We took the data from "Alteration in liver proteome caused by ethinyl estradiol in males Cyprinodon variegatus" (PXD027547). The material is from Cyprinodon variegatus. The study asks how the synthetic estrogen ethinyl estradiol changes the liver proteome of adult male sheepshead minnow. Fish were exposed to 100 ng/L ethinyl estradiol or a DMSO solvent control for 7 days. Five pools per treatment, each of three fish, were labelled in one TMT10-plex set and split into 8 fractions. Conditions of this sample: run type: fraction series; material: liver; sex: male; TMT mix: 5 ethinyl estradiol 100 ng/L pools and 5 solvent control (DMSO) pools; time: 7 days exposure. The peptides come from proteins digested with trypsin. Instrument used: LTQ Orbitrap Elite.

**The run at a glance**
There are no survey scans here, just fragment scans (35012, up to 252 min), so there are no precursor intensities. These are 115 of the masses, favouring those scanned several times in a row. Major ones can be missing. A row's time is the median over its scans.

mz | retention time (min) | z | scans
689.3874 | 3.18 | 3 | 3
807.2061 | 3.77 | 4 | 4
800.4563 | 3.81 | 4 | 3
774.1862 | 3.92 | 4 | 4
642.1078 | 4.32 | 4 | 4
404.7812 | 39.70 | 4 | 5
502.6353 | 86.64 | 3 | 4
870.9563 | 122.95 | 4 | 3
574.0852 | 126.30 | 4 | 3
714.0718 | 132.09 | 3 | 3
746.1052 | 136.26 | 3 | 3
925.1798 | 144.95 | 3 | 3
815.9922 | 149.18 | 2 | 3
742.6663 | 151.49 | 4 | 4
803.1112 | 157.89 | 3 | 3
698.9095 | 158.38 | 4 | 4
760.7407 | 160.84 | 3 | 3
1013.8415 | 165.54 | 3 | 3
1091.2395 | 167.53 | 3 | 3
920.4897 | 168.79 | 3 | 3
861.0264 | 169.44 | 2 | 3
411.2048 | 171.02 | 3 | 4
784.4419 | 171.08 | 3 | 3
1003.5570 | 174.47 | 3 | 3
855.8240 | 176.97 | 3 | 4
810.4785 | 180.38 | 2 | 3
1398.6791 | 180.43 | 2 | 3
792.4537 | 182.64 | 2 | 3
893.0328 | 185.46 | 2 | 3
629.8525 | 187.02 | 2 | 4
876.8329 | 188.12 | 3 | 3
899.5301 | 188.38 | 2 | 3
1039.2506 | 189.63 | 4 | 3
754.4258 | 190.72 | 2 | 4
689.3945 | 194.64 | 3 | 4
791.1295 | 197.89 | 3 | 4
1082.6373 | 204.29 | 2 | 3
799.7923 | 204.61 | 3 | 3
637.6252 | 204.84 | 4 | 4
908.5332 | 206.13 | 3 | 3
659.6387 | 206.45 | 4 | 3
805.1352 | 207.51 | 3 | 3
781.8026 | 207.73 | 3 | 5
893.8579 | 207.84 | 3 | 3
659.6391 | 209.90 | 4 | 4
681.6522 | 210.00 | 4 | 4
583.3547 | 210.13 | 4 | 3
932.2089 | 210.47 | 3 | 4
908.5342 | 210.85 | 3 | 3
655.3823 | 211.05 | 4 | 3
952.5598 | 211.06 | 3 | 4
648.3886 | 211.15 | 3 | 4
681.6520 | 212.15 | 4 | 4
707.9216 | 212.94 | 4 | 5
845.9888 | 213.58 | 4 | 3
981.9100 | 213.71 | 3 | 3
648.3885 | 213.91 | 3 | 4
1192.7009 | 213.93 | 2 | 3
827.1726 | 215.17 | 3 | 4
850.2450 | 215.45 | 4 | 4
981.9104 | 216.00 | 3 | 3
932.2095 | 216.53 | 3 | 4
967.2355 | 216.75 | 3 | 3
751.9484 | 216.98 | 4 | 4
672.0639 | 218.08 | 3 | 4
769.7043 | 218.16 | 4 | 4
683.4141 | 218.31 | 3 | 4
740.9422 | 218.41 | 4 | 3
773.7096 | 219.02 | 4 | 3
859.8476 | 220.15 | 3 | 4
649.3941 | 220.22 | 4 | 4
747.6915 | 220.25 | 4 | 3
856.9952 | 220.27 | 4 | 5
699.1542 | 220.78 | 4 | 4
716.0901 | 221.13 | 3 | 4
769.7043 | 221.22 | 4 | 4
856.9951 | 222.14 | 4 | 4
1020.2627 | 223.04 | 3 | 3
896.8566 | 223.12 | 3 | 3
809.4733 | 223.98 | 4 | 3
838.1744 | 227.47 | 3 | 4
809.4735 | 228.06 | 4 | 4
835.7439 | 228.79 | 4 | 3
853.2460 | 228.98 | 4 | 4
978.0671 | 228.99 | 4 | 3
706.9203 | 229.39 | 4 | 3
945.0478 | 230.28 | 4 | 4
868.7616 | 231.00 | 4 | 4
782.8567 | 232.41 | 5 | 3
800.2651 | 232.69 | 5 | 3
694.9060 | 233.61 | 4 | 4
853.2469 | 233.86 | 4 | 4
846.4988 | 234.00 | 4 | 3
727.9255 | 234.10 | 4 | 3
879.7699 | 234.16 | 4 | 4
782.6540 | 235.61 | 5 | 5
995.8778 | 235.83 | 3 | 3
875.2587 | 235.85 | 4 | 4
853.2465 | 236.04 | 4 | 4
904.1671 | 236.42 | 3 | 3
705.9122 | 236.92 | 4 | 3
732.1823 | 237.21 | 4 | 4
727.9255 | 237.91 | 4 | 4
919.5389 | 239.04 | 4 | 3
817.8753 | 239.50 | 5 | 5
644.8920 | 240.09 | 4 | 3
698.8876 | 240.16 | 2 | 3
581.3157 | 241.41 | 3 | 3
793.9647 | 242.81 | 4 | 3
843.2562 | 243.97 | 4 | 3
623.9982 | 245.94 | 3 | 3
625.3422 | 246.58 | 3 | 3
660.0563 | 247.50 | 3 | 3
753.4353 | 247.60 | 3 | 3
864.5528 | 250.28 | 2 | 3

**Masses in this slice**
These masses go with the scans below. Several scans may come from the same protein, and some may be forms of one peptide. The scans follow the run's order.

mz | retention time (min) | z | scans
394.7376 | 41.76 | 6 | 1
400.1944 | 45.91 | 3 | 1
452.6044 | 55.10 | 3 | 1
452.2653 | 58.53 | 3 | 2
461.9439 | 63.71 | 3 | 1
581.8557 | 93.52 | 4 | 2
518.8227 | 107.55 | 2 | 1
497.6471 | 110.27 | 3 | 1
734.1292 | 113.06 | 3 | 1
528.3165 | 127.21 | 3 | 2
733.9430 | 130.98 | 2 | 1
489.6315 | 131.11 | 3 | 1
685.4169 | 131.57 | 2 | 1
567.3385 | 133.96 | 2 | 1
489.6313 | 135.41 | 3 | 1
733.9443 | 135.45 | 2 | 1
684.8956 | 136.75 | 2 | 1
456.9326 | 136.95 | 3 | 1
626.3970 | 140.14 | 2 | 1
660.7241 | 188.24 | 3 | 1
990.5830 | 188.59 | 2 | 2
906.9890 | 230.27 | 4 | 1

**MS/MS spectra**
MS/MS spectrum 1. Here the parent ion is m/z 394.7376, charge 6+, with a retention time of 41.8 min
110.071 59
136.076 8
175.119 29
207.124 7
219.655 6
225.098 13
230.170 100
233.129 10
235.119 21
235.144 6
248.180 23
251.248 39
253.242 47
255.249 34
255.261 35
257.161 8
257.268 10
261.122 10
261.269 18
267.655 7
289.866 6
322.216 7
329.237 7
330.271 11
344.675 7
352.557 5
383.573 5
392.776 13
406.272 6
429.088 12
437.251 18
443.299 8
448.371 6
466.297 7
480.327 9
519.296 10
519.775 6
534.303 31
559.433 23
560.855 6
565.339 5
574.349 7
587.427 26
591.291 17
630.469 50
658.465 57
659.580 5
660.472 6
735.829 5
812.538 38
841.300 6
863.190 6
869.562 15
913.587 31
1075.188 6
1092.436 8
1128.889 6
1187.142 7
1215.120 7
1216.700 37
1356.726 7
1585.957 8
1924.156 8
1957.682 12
Ion assignments: y1 at 175.12; y3 at 437.25; y4 at 534.30; y4²⁺ at 267.66; y7²⁺ at 565.34; y8 at 1216.70; b1 at 587.43; b2 at 658.47; b4 at 812.54; b5 at 913.59; b7²⁺ at 574.35; y2-NH3 at 257.16; a1 at 559.43; a2 at 630.47; internal-PH-CO at 207.12; internal-HS at 225.10; internal-PY-CO at 233.13; internal-PH at 235.12; internal-PY at 261.12; H immonium at 110.07; Y immonium at 136.08; whole tag at 230.17
Candidates, best first:
* (+229.16)-K(+229.16)APGTPHSHTK(+229.16)PYVR [very high]
From: Ribosomal protein L18 (A0A3Q2CMU1)

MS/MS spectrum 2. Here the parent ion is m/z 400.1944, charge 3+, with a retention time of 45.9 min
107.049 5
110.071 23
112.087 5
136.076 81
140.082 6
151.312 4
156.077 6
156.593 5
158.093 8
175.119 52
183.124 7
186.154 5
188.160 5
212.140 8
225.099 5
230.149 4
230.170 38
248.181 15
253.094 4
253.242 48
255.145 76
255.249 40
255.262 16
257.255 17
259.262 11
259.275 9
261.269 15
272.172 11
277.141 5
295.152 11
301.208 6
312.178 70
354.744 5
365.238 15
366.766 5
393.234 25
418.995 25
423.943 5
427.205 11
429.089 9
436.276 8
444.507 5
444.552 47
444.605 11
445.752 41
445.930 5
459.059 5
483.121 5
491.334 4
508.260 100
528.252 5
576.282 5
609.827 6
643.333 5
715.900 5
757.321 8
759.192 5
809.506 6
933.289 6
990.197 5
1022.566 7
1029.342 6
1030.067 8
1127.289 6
Ion assignments: y1 at 175.12; y2 at 312.18; y2²⁺ at 156.59; y3 at 427.21; y4 at 528.25; b1 at 393.23; b2 at 508.26; y1-NH3 at 158.09; y2-NH3 at 295.15; a1 at 365.24; a3 at 643.33; H immonium at 110.07; R-NH3 immonium at 112.09; Y immonium at 136.08; whole tag at 230.17
Candidates, best first:
* (+229.16)-YDYTDHR [very high]
From: a variant or close relative of Cytochrome P450, family 2, subfamily N, polypeptide 13 (A0A3Q2GJ50)

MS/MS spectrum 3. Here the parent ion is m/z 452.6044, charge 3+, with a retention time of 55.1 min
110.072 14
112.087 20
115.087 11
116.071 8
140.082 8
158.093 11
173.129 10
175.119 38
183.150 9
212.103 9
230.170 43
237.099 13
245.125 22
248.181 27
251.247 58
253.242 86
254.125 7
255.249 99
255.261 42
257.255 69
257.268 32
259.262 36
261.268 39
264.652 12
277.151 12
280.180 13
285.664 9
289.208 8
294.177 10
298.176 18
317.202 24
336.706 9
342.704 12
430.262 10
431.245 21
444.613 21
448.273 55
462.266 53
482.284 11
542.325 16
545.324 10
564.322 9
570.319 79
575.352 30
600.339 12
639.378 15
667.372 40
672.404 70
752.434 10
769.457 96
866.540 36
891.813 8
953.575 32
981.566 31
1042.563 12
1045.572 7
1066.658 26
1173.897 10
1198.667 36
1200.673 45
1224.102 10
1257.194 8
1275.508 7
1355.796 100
Ion assignments: y1 at 175.12; y4 at 462.27; y5 at 575.35; y6 at 672.40; y6²⁺ at 336.71; y7 at 769.46; b1 at 317.20; b2 at 431.25; b3²⁺ at 294.18; b4²⁺ at 342.70; b7 at 981.57; y1-NH3 at 158.09; y2-NH3 at 245.13; y7-NH3 at 752.43; b3-NH3 at 570.32; b3-NH3²⁺ at 285.66; b4-NH3 at 667.37; b7-H2O²⁺ at 482.28; a1 at 289.21; a7 at 953.58; parent at 1355.80; internal-PIS at 298.18; R-NH3 immonium at 112.09; whole tag at 230.17
Candidates, best first:
* (+229.16)-SNRPPISISR [very high]
From: Ribosomal protein L18 (A0A3Q2CMU1)

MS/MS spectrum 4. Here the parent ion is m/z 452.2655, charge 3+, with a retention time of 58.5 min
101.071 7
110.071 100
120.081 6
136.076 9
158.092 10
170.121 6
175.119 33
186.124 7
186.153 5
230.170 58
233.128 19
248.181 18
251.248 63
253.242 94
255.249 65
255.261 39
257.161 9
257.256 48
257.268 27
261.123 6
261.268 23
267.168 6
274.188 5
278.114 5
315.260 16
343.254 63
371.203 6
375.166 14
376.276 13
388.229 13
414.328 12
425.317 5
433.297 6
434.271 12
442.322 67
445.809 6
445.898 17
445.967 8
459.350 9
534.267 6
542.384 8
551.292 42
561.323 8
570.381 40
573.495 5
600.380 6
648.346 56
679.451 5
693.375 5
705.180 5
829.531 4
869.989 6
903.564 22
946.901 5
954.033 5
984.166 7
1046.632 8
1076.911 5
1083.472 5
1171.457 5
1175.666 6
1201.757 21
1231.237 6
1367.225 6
Ion assignments: y1 at 175.12; y2 at 274.19; y3 at 388.23; y4 at 551.29; y5 at 648.35; b1 at 343.25; b2 at 442.32; b3 at 570.38; y1-NH3 at 158.09; y2-NH3 at 257.16; y3-NH3 at 371.20; y4-NH3 at 534.27; a1 at 315.26; a2 at 414.33; a3 at 542.38; internal-PY-CO at 233.13; internal-PY at 261.12; internal-YN at 278.11; internal-PYN at 375.17; Q immonium at 101.07; H immonium at 110.07; Y immonium at 136.08; whole tag at 230.17
Candidates, best first:
* (+229.16)-LVQHPYNVR [very high]
From: Synaptophysin-like protein 1 (A0A3Q2E4W1)

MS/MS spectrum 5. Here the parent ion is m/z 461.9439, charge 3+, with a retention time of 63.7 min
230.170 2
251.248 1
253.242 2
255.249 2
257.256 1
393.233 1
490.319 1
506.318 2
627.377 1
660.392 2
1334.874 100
Ion assignments: y2 at 490.32; y3 at 627.38; b1 at 393.23; b2 at 506.32; b4 at 660.39; whole tag at 230.17
Candidates, best first:
* (+229.16)-YLPGPHNK(+229.16) [high]
From: Cytochrome P450, family 2, subfamily N, polypeptide 13 (A0A3Q2GJ50)

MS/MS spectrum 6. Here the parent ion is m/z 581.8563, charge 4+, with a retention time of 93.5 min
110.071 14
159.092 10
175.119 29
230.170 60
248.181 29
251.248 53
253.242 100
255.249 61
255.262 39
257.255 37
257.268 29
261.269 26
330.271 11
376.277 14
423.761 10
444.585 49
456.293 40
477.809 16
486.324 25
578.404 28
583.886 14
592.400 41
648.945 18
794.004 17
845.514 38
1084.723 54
Ion assignments: y1 at 175.12; y4 at 456.29; b5²⁺ at 486.32; b6 at 1084.72; b7²⁺ at 592.40; b8²⁺ at 648.95; b5-NH3²⁺ at 477.81; b7-NH3²⁺ at 583.89; whole tag at 230.17
Candidates, best first:
* QGK(+229.16)AK(+229.16)LVILANNC(+57.02)PALR [high]
From: Large ribosomal subunit protein eL30 (A0A3Q2EK31)

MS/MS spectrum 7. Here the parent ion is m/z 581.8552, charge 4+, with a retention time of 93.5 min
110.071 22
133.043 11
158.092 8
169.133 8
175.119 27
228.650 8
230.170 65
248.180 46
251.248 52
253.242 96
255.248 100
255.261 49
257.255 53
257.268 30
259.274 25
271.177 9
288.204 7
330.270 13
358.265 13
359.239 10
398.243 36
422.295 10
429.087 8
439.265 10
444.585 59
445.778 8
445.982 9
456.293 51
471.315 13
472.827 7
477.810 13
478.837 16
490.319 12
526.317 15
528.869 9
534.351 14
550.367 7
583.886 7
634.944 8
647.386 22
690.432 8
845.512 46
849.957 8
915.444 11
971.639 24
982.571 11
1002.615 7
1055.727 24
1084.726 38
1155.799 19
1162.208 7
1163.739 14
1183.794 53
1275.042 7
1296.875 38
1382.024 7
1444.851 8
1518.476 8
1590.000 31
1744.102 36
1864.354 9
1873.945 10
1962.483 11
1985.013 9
Same precursor as scan 6 and at about the same time. Shared peaks include that scan's b6, y1 and y4.
Ion assignments: y1 at 175.12; y2 at 288.20; y3 at 359.24; y4 at 456.29; y4²⁺ at 228.65; y8 at 915.44; b5 at 971.64; b6 at 1084.73; b7 at 1183.79; b8 at 1296.88; y2-NH3 at 271.18; y4-NH3 at 439.27; b3-NH3 at 526.32; b5-NH3²⁺ at 477.81; b6-NH3²⁺ at 534.35; b7-NH3²⁺ at 583.89; a2 at 158.09; a7 at 1155.80; C(cam) immonium at 133.04; whole tag at 230.17
Candidates, best first:
* QGK(+229.16)AK(+229.16)LVILANNC(+57.02)PALR [very high]
From: Large ribosomal subunit protein eL30 (A0A3Q2EK31)

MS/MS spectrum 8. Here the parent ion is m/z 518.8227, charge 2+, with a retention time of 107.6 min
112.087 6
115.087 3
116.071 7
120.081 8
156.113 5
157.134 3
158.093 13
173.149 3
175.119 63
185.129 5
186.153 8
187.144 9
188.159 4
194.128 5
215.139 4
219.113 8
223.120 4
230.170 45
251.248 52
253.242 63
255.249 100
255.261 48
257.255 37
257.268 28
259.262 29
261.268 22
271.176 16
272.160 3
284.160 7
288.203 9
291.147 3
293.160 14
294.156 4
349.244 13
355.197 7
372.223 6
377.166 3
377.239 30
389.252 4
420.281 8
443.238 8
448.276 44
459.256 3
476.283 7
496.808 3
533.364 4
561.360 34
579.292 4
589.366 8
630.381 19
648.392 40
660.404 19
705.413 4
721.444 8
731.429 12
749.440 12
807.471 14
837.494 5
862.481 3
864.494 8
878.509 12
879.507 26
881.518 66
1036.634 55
Ion assignments: y1 at 175.12; y2 at 288.20; y3 at 389.25; y4 at 476.28; y5 at 589.37; y6 at 660.40; b1 at 377.24; b2 at 448.28; b3 at 561.36; b4 at 648.39; b5 at 749.44; y1-NH3 at 158.09; y2-NH3 at 271.18; y3-NH3 at 372.22; y4-NH3 at 459.26; b4-H2O at 630.38; b5-H2O at 731.43; a1 at 349.24; a2 at 420.28; a3 at 533.36; a5 at 721.44; parent at 1036.63; internal-ALS at 272.16; R-NH3 immonium at 112.09; F immonium at 120.08; whole tag at 230.17
Candidates, best first:
* (+229.16)-FALSTLR [very high]
From: Cytochrome P450, family 2, subfamily N, polypeptide 13 (A0A3Q2GJ50)

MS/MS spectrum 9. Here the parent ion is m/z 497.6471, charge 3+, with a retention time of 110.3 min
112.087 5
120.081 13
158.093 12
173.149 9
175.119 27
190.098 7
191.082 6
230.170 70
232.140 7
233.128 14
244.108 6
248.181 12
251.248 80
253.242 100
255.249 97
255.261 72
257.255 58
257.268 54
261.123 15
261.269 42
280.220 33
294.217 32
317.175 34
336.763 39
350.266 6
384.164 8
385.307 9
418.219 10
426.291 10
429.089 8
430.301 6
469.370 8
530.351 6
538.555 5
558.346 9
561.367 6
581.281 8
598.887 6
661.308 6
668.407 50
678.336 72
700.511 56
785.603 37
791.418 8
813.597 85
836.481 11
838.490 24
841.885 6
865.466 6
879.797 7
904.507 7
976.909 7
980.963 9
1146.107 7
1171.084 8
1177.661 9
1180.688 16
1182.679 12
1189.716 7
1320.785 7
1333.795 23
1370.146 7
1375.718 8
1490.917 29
Ion assignments: y1 at 175.12; y2 at 232.14; y3 at 418.22; y4 at 581.28; y5 at 678.34; y6 at 791.42; y7 at 904.51; b1²⁺ at 294.22; b2 at 700.51; b3 at 813.60; y1-NH3 at 158.09; y5-NH3 at 661.31; a3 at 785.60; parent at 1490.92; R-NH3 immonium at 112.09; whole tag at 230.17
Candidates, best first:
* (+229.16)-K(+229.16)LLPYWGR [very high]
From: Cytochrome P450 family 27 subfamily A member 1 (A0A3Q2DJ12)

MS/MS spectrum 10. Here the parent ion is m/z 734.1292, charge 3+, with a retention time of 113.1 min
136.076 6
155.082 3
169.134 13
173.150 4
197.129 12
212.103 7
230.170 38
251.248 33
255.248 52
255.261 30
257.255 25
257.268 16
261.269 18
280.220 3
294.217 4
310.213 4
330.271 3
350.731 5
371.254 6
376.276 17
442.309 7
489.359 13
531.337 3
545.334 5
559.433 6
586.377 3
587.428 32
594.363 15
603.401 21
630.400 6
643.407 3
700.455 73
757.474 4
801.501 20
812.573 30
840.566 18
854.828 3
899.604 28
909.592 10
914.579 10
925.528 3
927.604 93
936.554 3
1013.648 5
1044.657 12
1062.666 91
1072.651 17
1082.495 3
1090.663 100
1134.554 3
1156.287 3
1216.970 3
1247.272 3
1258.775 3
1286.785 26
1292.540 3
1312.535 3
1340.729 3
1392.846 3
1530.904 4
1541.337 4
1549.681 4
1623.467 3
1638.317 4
Ion assignments: y1 at 376.28; y2 at 489.36; y3 at 603.40; y4 at 700.46; y4²⁺ at 350.73; y5 at 801.50; y6 at 914.58; y7 at 1013.65; b1 at 587.43; b1²⁺ at 294.22; b3²⁺ at 371.25; b4 at 840.57; b5 at 927.60; b6 at 1090.66; b7²⁺ at 594.36; b8 at 1286.79; y3-NH3 at 586.38; b5-H2O at 909.59; b6-H2O at 1072.65; a1 at 559.43; a4 at 812.57; a5 at 899.60; a6 at 1062.67; internal-PG at 155.08; internal-PV-CO at 169.13; internal-PV at 197.13; internal-PN at 212.10; internal-PVL at 310.21; Y immonium at 136.08; whole tag at 230.17
Candidates, best first:
* (+229.16)-K(+229.16)PGVSYPVLTPNLK(+229.16) [very high]
From: hydroxymethylglutaryl-CoA lyase (A0A3Q2CNW6)

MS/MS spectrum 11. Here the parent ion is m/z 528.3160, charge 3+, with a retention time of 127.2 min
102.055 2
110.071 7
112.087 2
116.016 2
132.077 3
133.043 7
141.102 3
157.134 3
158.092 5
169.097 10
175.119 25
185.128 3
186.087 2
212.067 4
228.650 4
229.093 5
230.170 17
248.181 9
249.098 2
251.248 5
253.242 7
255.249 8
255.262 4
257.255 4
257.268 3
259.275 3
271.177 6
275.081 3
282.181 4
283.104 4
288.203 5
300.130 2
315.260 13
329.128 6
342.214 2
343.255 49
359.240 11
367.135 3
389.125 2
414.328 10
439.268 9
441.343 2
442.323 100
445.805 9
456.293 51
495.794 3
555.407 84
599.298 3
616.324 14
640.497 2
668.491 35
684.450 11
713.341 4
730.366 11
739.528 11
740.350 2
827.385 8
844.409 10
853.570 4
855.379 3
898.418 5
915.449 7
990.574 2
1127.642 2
Relative to scan 7, this peptide measures about 741.47 Da lighter. Shared peaks include that scan's y1, y2, y3, y4, y4²⁺ and y8. Shifted by that mass: that scan's b6 to 343.26 (b1 here), b7 to 442.32 (b2 here), b8 to 555.41 (b3 here).
Ion assignments: y1 at 175.12; y2 at 288.20; y3 at 359.24; y4 at 456.29; y4²⁺ at 228.65; y5 at 616.32; y6 at 730.37; y7 at 844.41; y8 at 915.45; b1 at 343.26; b2 at 442.32; b3 at 555.41; b4 at 668.49; b5 at 739.53; b6 at 853.57; b8 at 1127.64; y1-NH3 at 158.09; y2-NH3 at 271.18; y3-NH3 at 342.21; y4-NH3 at 439.27; y5-NH3 at 599.30; y6-NH3 at 713.34; y7-NH3 at 827.39; y8-NH3 at 898.42; a1 at 315.26; a2 at 414.33; a4 at 640.50; internal-PA-CO at 141.10; internal-LA-CO at 157.13; internal-PA at 169.10; internal-LA at 185.13; internal-AN at 186.09; internal-NN at 229.09; internal-NC(+57.02) at 275.08; internal-PAL at 282.18; internal-ANN at 300.13; internal-C(+57.02)PA at 329.13; internal-NNC(+57.02) at 389.13; R-NH3 immonium at 112.09; C(cam) immonium at 133.04; whole tag at 230.17
Candidates, best first:
* (+229.16)-LVILANNC(+57.02)PALR [very high]
From: Large ribosomal subunit protein eL30 (A0A3Q2EK31)

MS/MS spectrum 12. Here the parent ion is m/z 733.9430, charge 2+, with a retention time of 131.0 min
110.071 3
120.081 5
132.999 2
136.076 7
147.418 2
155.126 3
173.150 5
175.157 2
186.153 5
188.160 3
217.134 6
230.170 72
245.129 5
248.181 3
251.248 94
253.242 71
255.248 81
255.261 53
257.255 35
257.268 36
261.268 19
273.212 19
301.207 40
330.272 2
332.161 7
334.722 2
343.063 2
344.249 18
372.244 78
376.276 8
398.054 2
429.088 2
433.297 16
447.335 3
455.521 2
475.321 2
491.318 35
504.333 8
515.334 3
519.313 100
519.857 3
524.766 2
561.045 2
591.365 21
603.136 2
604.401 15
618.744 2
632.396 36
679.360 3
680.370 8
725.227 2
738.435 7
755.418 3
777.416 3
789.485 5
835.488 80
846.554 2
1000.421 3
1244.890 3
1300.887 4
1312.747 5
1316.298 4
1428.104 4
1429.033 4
Ion assignments: y1 at 376.28; y2 at 433.30; y3 at 504.33; y4 at 591.37; y5 at 738.44; y6 at 835.49; b1 at 301.21; b2 at 372.24; b3 at 519.31; b4 at 632.40; a1 at 273.21; a2 at 344.25; a3 at 491.32; a4 at 604.40; internal-PF-CO at 217.13; internal-PF at 245.13; internal-PFS at 332.16; F immonium at 120.08; whole tag at 230.17
Candidates, best first:
* (+229.16)-AAFLPFSAGK(+229.16) [moderate]
* (+229.16)-AAFIPFSAGK(+229.16) [very low]
The sequence fits with Ile and with Leu.
From: Cytochrome P450, family 2, subfamily N, polypeptide 13 (A0A3Q2GJ50)

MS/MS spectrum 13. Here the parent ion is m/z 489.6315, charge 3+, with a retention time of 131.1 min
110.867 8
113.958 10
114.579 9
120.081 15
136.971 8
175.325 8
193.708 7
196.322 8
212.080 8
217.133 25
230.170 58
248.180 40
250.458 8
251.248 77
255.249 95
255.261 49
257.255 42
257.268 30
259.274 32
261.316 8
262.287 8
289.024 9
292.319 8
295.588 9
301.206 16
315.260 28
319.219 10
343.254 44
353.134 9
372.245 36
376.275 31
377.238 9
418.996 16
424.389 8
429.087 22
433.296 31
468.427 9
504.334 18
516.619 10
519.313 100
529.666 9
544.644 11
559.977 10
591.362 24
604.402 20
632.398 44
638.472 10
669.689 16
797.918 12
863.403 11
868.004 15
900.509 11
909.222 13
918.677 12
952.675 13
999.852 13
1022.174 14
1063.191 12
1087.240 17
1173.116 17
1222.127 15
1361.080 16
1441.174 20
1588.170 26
Ion assignments: y1 at 376.28; y2 at 433.30; y3 at 504.33; y4 at 591.36; b1 at 301.21; b2 at 372.25; b3 at 519.31; b4 at 632.40; a4 at 604.40; F immonium at 120.08; whole tag at 230.17
Candidates, best first:
* (+229.16)-AAFLPFSAGK(+229.16) [moderate]
* (+229.16)-AAFIPFSAGK(+229.16) [very low]
The sequence fits with Ile and with Leu.
From: Cytochrome P450, family 2, subfamily N, polypeptide 13 (A0A3Q2GJ50)

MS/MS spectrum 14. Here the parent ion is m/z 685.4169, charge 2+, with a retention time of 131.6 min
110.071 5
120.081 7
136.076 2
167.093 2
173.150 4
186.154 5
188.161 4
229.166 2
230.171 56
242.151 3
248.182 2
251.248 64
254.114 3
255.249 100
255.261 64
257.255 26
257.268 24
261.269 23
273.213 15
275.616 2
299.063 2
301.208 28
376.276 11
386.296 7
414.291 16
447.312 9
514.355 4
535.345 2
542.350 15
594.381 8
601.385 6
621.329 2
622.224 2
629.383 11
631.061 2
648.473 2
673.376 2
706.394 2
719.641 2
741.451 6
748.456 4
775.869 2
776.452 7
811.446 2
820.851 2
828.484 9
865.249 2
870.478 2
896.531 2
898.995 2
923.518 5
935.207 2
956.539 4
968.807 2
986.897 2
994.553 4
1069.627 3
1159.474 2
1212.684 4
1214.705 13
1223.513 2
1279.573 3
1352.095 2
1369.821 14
Ion assignments: y1 at 376.28; y2 at 447.31; y3 at 594.38; y4 at 741.45; y5 at 828.48; y6 at 956.54; y7 at 1069.63; b1 at 301.21; b2 at 414.29; b3 at 542.35; b4 at 629.38; b5 at 776.45; b6 at 923.52; b7 at 994.55; a1 at 273.21; a2 at 386.30; a3 at 514.36; a4 at 601.39; a5 at 748.46; parent at 1369.82; F immonium at 120.08; whole tag at 230.17
Candidates, best first:
* (+229.16)-ALQSFFAK(+229.16) [very high]
From: Carboxypeptidase (A0A3Q2DLF4)

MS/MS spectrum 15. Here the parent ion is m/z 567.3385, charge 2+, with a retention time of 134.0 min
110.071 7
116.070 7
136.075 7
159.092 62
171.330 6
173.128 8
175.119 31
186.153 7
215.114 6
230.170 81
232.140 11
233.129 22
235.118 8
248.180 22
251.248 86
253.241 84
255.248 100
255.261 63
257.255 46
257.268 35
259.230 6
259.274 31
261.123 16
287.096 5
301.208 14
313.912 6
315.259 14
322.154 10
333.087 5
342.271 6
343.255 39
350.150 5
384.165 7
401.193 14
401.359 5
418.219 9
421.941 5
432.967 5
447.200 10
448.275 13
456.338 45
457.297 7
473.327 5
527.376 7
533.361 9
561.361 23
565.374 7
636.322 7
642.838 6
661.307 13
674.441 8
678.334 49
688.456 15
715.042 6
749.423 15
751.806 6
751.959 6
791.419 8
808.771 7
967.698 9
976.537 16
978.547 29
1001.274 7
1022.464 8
Relative to scan 9, the neutral mass is about 357.26 Da lighter. Recurring here: that scan's y1, y2, y3, y5 and y6. Shifted by that mass: scan 9's b2 to 343.26 (b1 here), b3 to 456.34 (b2 here).
Ion assignments: y1 at 175.12; y2 at 232.14; y3 at 418.22; y5 at 678.33; y6 at 791.42; b1 at 343.26; b2 at 456.34; y2-NH3 at 215.11; y3-NH3 at 401.19; y5-NH3 at 661.31; a1 at 315.26; internal-PYW at 447.20; Y immonium at 136.08; W immonium at 159.09; whole tag at 230.17
Candidates, best first:
* (+229.16)-LLPYWGR [moderate]
From: Cytochrome P450 family 27 subfamily A member 1 (A0A3Q2DJ12), if the peptide is right

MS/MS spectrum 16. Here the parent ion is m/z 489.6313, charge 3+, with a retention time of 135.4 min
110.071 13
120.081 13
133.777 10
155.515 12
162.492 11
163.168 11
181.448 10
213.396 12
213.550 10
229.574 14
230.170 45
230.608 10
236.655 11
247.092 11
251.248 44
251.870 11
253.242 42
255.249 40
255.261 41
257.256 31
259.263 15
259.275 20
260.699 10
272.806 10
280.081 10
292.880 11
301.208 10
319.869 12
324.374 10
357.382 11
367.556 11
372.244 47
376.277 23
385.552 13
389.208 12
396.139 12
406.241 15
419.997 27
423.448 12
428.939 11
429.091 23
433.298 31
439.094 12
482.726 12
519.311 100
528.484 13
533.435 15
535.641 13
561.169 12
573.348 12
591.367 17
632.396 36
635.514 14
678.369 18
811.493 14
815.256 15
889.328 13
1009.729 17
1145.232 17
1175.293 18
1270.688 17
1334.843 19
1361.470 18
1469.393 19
Ion assignments: y1 at 376.28; y2 at 433.30; y4 at 591.37; b1 at 301.21; b2 at 372.24; b3 at 519.31; b4 at 632.40; F immonium at 120.08; whole tag at 230.17
Candidates, best first:
* (+229.16)-AAFLPFSAGK(+229.16) [moderate]
* (+229.16)-AAFIPFSAGK(+229.16) [very low]
The sequence fits with Ile and with Leu.
From: Cytochrome P450, family 2, subfamily N, polypeptide 13 (A0A3Q2GJ50)

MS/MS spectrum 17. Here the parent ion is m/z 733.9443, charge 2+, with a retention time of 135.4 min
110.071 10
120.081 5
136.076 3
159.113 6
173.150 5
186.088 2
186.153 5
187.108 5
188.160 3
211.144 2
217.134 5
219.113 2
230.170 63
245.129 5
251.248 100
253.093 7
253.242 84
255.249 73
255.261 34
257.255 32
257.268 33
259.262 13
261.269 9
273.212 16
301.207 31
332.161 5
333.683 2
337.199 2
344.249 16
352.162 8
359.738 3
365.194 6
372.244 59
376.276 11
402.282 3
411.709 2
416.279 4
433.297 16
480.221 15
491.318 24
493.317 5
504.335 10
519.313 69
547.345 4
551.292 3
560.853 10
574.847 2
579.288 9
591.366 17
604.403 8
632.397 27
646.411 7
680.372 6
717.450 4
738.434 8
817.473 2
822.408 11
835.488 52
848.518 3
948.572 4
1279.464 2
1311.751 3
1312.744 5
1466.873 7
Ion assignments: y1 at 376.28; y2 at 433.30; y3 at 504.34; y4 at 591.37; y5 at 738.43; y6 at 835.49; y7 at 948.57; b1 at 301.21; b2 at 372.24; b3 at 519.31; b4 at 632.40; y6-H2O at 817.47; a1 at 273.21; a2 at 344.25; a3 at 491.32; a4 at 604.40; parent at 1466.87; internal-PFS at 332.16; F immonium at 120.08; whole tag at 230.17
Candidates, best first:
* (+229.16)-AAFLPFSAGK(+229.16) [moderate]
* (+229.16)-AAFIPFSAGK(+229.16) [very low]
The sequence fits with Ile and with Leu.
From: Cytochrome P450, family 2, subfamily N, polypeptide 13 (A0A3Q2GJ50)

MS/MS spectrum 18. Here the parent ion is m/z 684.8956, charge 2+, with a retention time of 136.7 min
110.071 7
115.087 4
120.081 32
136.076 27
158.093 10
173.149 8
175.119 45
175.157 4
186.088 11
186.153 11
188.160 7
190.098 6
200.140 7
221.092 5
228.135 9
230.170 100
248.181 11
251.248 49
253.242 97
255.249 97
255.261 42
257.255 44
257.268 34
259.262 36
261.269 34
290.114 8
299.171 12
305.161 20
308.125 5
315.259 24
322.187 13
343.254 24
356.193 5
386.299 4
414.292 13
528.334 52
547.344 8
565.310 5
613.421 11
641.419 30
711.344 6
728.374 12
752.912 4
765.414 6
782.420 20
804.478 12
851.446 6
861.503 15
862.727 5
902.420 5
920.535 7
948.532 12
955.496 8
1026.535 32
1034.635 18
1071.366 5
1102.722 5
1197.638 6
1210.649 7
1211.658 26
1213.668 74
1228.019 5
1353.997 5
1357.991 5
Ion assignments: y1 at 175.12; y2 at 322.19; y5 at 565.31; y6 at 728.37; y8 at 955.50; y9 at 1026.54; b1 at 343.25; b2 at 414.29; b3 at 528.33; b4 at 641.42; b5 at 804.48; b6 at 861.50; b7 at 948.53; y1-NH3 at 158.09; y2-NH3 at 305.16; y6-NH3 at 711.34; a1 at 315.26; a2 at 386.30; a4 at 613.42; a7 at 920.54; internal-YGS-H2O at 290.11; internal-ANI at 299.17; internal-YGS at 308.13; F immonium at 120.08; Y immonium at 136.08; whole tag at 230.17
Candidates, best first:
* (+229.16)-LANIYGSVFR [very high]
From: a variant or close relative of Cytochrome P450, family 2, subfamily N, polypeptide 13 (A0A3Q2GJ50)

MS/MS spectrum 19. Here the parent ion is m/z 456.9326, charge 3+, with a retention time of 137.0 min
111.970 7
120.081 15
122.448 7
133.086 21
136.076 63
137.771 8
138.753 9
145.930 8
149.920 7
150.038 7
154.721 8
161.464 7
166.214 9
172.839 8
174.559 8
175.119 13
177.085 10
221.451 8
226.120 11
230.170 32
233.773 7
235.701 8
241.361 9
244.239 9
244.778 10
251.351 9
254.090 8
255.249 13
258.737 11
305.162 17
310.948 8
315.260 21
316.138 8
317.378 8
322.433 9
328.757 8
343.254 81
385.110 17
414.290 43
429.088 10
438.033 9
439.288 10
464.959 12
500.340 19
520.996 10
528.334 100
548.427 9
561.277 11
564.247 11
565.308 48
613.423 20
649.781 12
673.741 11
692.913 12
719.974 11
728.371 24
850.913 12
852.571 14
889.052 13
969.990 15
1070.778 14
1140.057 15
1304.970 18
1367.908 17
Same neutral mass as scan 18, in a different charge state and at about the same time. The peaks in common include that scan's b1, b2, b3, y1, y5 and y6.
Ion assignments: y1 at 175.12; y5 at 565.31; y6 at 728.37; b1 at 343.25; b2 at 414.29; b3 at 528.33; y2-NH3 at 305.16; a1 at 315.26; a3 at 500.34; F immonium at 120.08; Y immonium at 136.08; whole tag at 230.17
Candidates, best first:
* (+229.16)-LANIYGSVFR [very high]
From: a variant or close relative of Cytochrome P450, family 2, subfamily N, polypeptide 13 (A0A3Q2GJ50)

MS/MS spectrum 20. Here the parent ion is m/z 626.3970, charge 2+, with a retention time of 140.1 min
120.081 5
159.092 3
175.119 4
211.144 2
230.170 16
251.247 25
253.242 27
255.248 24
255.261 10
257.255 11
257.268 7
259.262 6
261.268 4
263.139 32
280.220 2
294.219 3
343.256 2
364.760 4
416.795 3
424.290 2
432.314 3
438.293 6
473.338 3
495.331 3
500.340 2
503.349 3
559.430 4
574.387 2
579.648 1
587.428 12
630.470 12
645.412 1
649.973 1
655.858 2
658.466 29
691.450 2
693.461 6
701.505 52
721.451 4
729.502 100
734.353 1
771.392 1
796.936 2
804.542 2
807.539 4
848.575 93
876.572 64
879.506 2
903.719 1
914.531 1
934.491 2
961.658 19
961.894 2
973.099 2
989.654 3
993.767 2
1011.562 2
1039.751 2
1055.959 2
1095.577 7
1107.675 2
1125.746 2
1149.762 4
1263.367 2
Ion assignments: y2 at 263.14; b1 at 587.43; b2 at 658.47; b3 at 729.50; b4 at 876.57; b5 at 989.65; b5²⁺ at 495.33; a1 at 559.43; a2 at 630.47; a3 at 701.51; a4 at 848.58; a5 at 961.66; internal-LP at 211.14; F immonium at 120.08; whole tag at 230.17
Candidates, best first:
* (+229.16)-K(+229.16)AAFLPF [high]
From: Cytochrome P450, family 2, subfamily N, polypeptide 13 (A0A3Q2GJ50)

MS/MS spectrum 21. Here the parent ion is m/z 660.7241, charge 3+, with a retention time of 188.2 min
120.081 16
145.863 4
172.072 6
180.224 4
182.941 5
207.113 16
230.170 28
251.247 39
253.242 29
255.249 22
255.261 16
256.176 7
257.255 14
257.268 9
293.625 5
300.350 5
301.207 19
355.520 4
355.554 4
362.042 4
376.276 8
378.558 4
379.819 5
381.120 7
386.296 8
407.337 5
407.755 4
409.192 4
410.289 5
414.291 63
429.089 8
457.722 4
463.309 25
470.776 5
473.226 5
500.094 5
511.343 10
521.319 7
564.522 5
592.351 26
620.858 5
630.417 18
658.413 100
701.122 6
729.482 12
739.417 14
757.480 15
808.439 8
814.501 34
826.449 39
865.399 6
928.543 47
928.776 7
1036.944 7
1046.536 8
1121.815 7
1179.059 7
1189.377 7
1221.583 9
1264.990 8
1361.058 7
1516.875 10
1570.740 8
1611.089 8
Ion assignments: y1 at 376.28; y2 at 463.31; y3 at 592.35; y4 at 739.42; y5 at 826.45; b1 at 301.21; b2 at 414.29; b3 at 511.34; b4 at 658.41; b5 at 757.48; b6 at 814.50; b7 at 928.54; y5-H2O at 808.44; a2 at 386.30; a4 at 630.42; a5 at 729.48; internal-GN at 172.07; F immonium at 120.08; whole tag at 230.17
Candidates, best first:
* (+229.16)-ALPFVGNLLSFESK(+229.16) [very high]
From: Cytochrome P450, family 2, subfamily N, polypeptide 13 (A0A3Q2GJ50)

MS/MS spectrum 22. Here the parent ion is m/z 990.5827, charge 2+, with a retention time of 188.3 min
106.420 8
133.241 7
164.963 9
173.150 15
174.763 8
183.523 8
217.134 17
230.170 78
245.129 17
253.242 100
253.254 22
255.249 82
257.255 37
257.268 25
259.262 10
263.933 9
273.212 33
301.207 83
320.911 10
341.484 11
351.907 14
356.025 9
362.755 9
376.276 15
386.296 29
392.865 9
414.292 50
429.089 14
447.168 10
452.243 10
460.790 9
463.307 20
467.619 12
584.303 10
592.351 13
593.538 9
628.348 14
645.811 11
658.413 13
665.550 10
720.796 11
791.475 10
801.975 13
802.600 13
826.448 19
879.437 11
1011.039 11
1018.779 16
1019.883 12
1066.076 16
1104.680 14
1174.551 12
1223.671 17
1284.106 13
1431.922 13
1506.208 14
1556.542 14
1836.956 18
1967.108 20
The same neutral mass as scan 21, at another charge and at about the same time. The peaks in common include that scan's b1, b2, b4, y1, y2, y3 and y5.
Ion assignments: y1 at 376.28; y2 at 463.31; y3 at 592.35; y5 at 826.45; b1 at 301.21; b2 at 414.29; b4 at 658.41; a1 at 273.21; a2 at 386.30; internal-PFVGNL at 628.35; whole tag at 230.17
Candidates, best first:
* (+229.16)-ALPFVGNLLSFESK(+229.16) [very high]
From: Cytochrome P450, family 2, subfamily N, polypeptide 13 (A0A3Q2GJ50)

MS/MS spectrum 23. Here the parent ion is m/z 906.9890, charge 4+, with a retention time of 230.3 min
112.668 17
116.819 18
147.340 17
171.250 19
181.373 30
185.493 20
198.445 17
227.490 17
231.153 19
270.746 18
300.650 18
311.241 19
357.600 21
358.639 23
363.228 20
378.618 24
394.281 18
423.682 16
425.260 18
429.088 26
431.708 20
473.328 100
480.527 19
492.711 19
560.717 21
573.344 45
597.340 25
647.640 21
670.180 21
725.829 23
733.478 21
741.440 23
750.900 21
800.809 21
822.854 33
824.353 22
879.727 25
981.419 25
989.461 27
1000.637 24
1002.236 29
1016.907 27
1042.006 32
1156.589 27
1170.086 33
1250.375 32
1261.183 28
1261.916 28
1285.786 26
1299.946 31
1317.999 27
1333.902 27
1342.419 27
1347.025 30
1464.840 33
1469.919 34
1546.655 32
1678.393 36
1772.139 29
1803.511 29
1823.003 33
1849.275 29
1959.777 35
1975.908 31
Ion assignments: y2 at 473.33; y4 at 733.48; y7 at 1000.64; b3 at 573.34; b5 at 741.44; b9 at 1156.59
Candidates, best first:
* (+229.16)-TEIPAGTQEYIASISQMFSNNLPVAIFPK(+229.16) [low]
From: Cytochrome P450 family 27 subfamily A member 1 (A0A3Q2DJ12), if the peptide is right

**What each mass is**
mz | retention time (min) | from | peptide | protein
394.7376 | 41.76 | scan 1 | (+229.16)-K(+229.16)APGTPHSHTK(+229.16)PYVR | Ribosomal protein L18 (A0A3Q2CMU1)
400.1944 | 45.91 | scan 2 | (+229.16)-YDYTDHR | a variant or close relative of Cytochrome P450, family 2, subfamily N, polypeptide 13 (A0A3Q2GJ50)
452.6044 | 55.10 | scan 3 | (+229.16)-SNRPPISISR | Ribosomal protein L18 (A0A3Q2CMU1)
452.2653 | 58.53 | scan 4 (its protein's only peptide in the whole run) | (+229.16)-LVQHPYNVR | Synaptophysin-like protein 1 (A0A3Q2E4W1) (rests on one peptide)
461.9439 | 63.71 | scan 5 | (+229.16)-YLPGPHNK(+229.16) | Cytochrome P450, family 2, subfamily N, polypeptide 13 (A0A3Q2GJ50)
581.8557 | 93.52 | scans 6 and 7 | QGK(+229.16)AK(+229.16)LVILANNC(+57.02)PALR | Large ribosomal subunit protein eL30 (A0A3Q2EK31)
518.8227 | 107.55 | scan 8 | (+229.16)-FALSTLR | Cytochrome P450, family 2, subfamily N, polypeptide 13 (A0A3Q2GJ50)
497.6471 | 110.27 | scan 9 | (+229.16)-K(+229.16)LLPYWGR | Cytochrome P450 family 27 subfamily A member 1 (A0A3Q2DJ12)
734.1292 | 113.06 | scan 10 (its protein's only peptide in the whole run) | (+229.16)-K(+229.16)PGVSYPVLTPNLK(+229.16) | hydroxymethylglutaryl-CoA lyase (A0A3Q2CNW6) (rests on one peptide)
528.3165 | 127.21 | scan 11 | (+229.16)-LVILANNC(+57.02)PALR | Large ribosomal subunit protein eL30 (A0A3Q2EK31)
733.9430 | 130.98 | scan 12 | (+229.16)-AAFLPFSAGK(+229.16) (I or L uncertain) | Cytochrome P450, family 2, subfamily N, polypeptide 13 (A0A3Q2GJ50)
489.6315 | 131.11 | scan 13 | (+229.16)-AAFLPFSAGK(+229.16) (I or L uncertain) | Cytochrome P450, family 2, subfamily N, polypeptide 13 (A0A3Q2GJ50)
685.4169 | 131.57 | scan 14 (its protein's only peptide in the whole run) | (+229.16)-ALQSFFAK(+229.16) | Carboxypeptidase (A0A3Q2DLF4) (rests on one peptide)
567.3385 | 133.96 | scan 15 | (+229.16)-LLPYWGR (uncertain) | Cytochrome P450 family 27 subfamily A member 1 (A0A3Q2DJ12), if the peptide is right
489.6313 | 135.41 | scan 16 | (+229.16)-AAFLPFSAGK(+229.16) (I or L uncertain) | Cytochrome P450, family 2, subfamily N, polypeptide 13 (A0A3Q2GJ50)
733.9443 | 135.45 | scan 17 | (+229.16)-AAFLPFSAGK(+229.16) (I or L uncertain) | Cytochrome P450, family 2, subfamily N, polypeptide 13 (A0A3Q2GJ50)
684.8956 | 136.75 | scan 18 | (+229.16)-LANIYGSVFR | a variant or close relative of Cytochrome P450, family 2, subfamily N, polypeptide 13 (A0A3Q2GJ50)
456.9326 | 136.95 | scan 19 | (+229.16)-LANIYGSVFR | a variant or close relative of Cytochrome P450, family 2, subfamily N, polypeptide 13 (A0A3Q2GJ50)
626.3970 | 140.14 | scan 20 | (+229.16)-K(+229.16)AAFLPF | Cytochrome P450, family 2, subfamily N, polypeptide 13 (A0A3Q2GJ50)
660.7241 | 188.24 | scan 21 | (+229.16)-ALPFVGNLLSFESK(+229.16) | Cytochrome P450, family 2, subfamily N, polypeptide 13 (A0A3Q2GJ50)
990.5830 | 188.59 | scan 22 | (+229.16)-ALPFVGNLLSFESK(+229.16) | Cytochrome P450, family 2, subfamily N, polypeptide 13 (A0A3Q2GJ50)
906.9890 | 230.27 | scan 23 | (+229.16)-TEIPAGTQEYIASISQMFSNNLPVAIFPK(+229.16) (uncertain) | Cytochrome P450 family 27 subfamily A member 1 (A0A3Q2DJ12), if the peptide is right

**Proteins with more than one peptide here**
- Scans 1 and 3: 2 peptides of Ribosomal protein L18 (A0A3Q2CMU1). These scans cover residues 57-66 and 155-169 of its 189 residues.
- Scans 2, 5, 8, 12, 13, 16, 17, 18, 19, 20, 21 and 22: 7 peptides of Cytochrome P450, family 2, subfamily N, polypeptide 13 (A0A3Q2GJ50) or of its close relatives.
- Scans 6, 7 and 11: 2 peptides of Large ribosomal subunit protein eL30 (A0A3Q2EK31). These scans cover residues 40-56 of its 116 residues.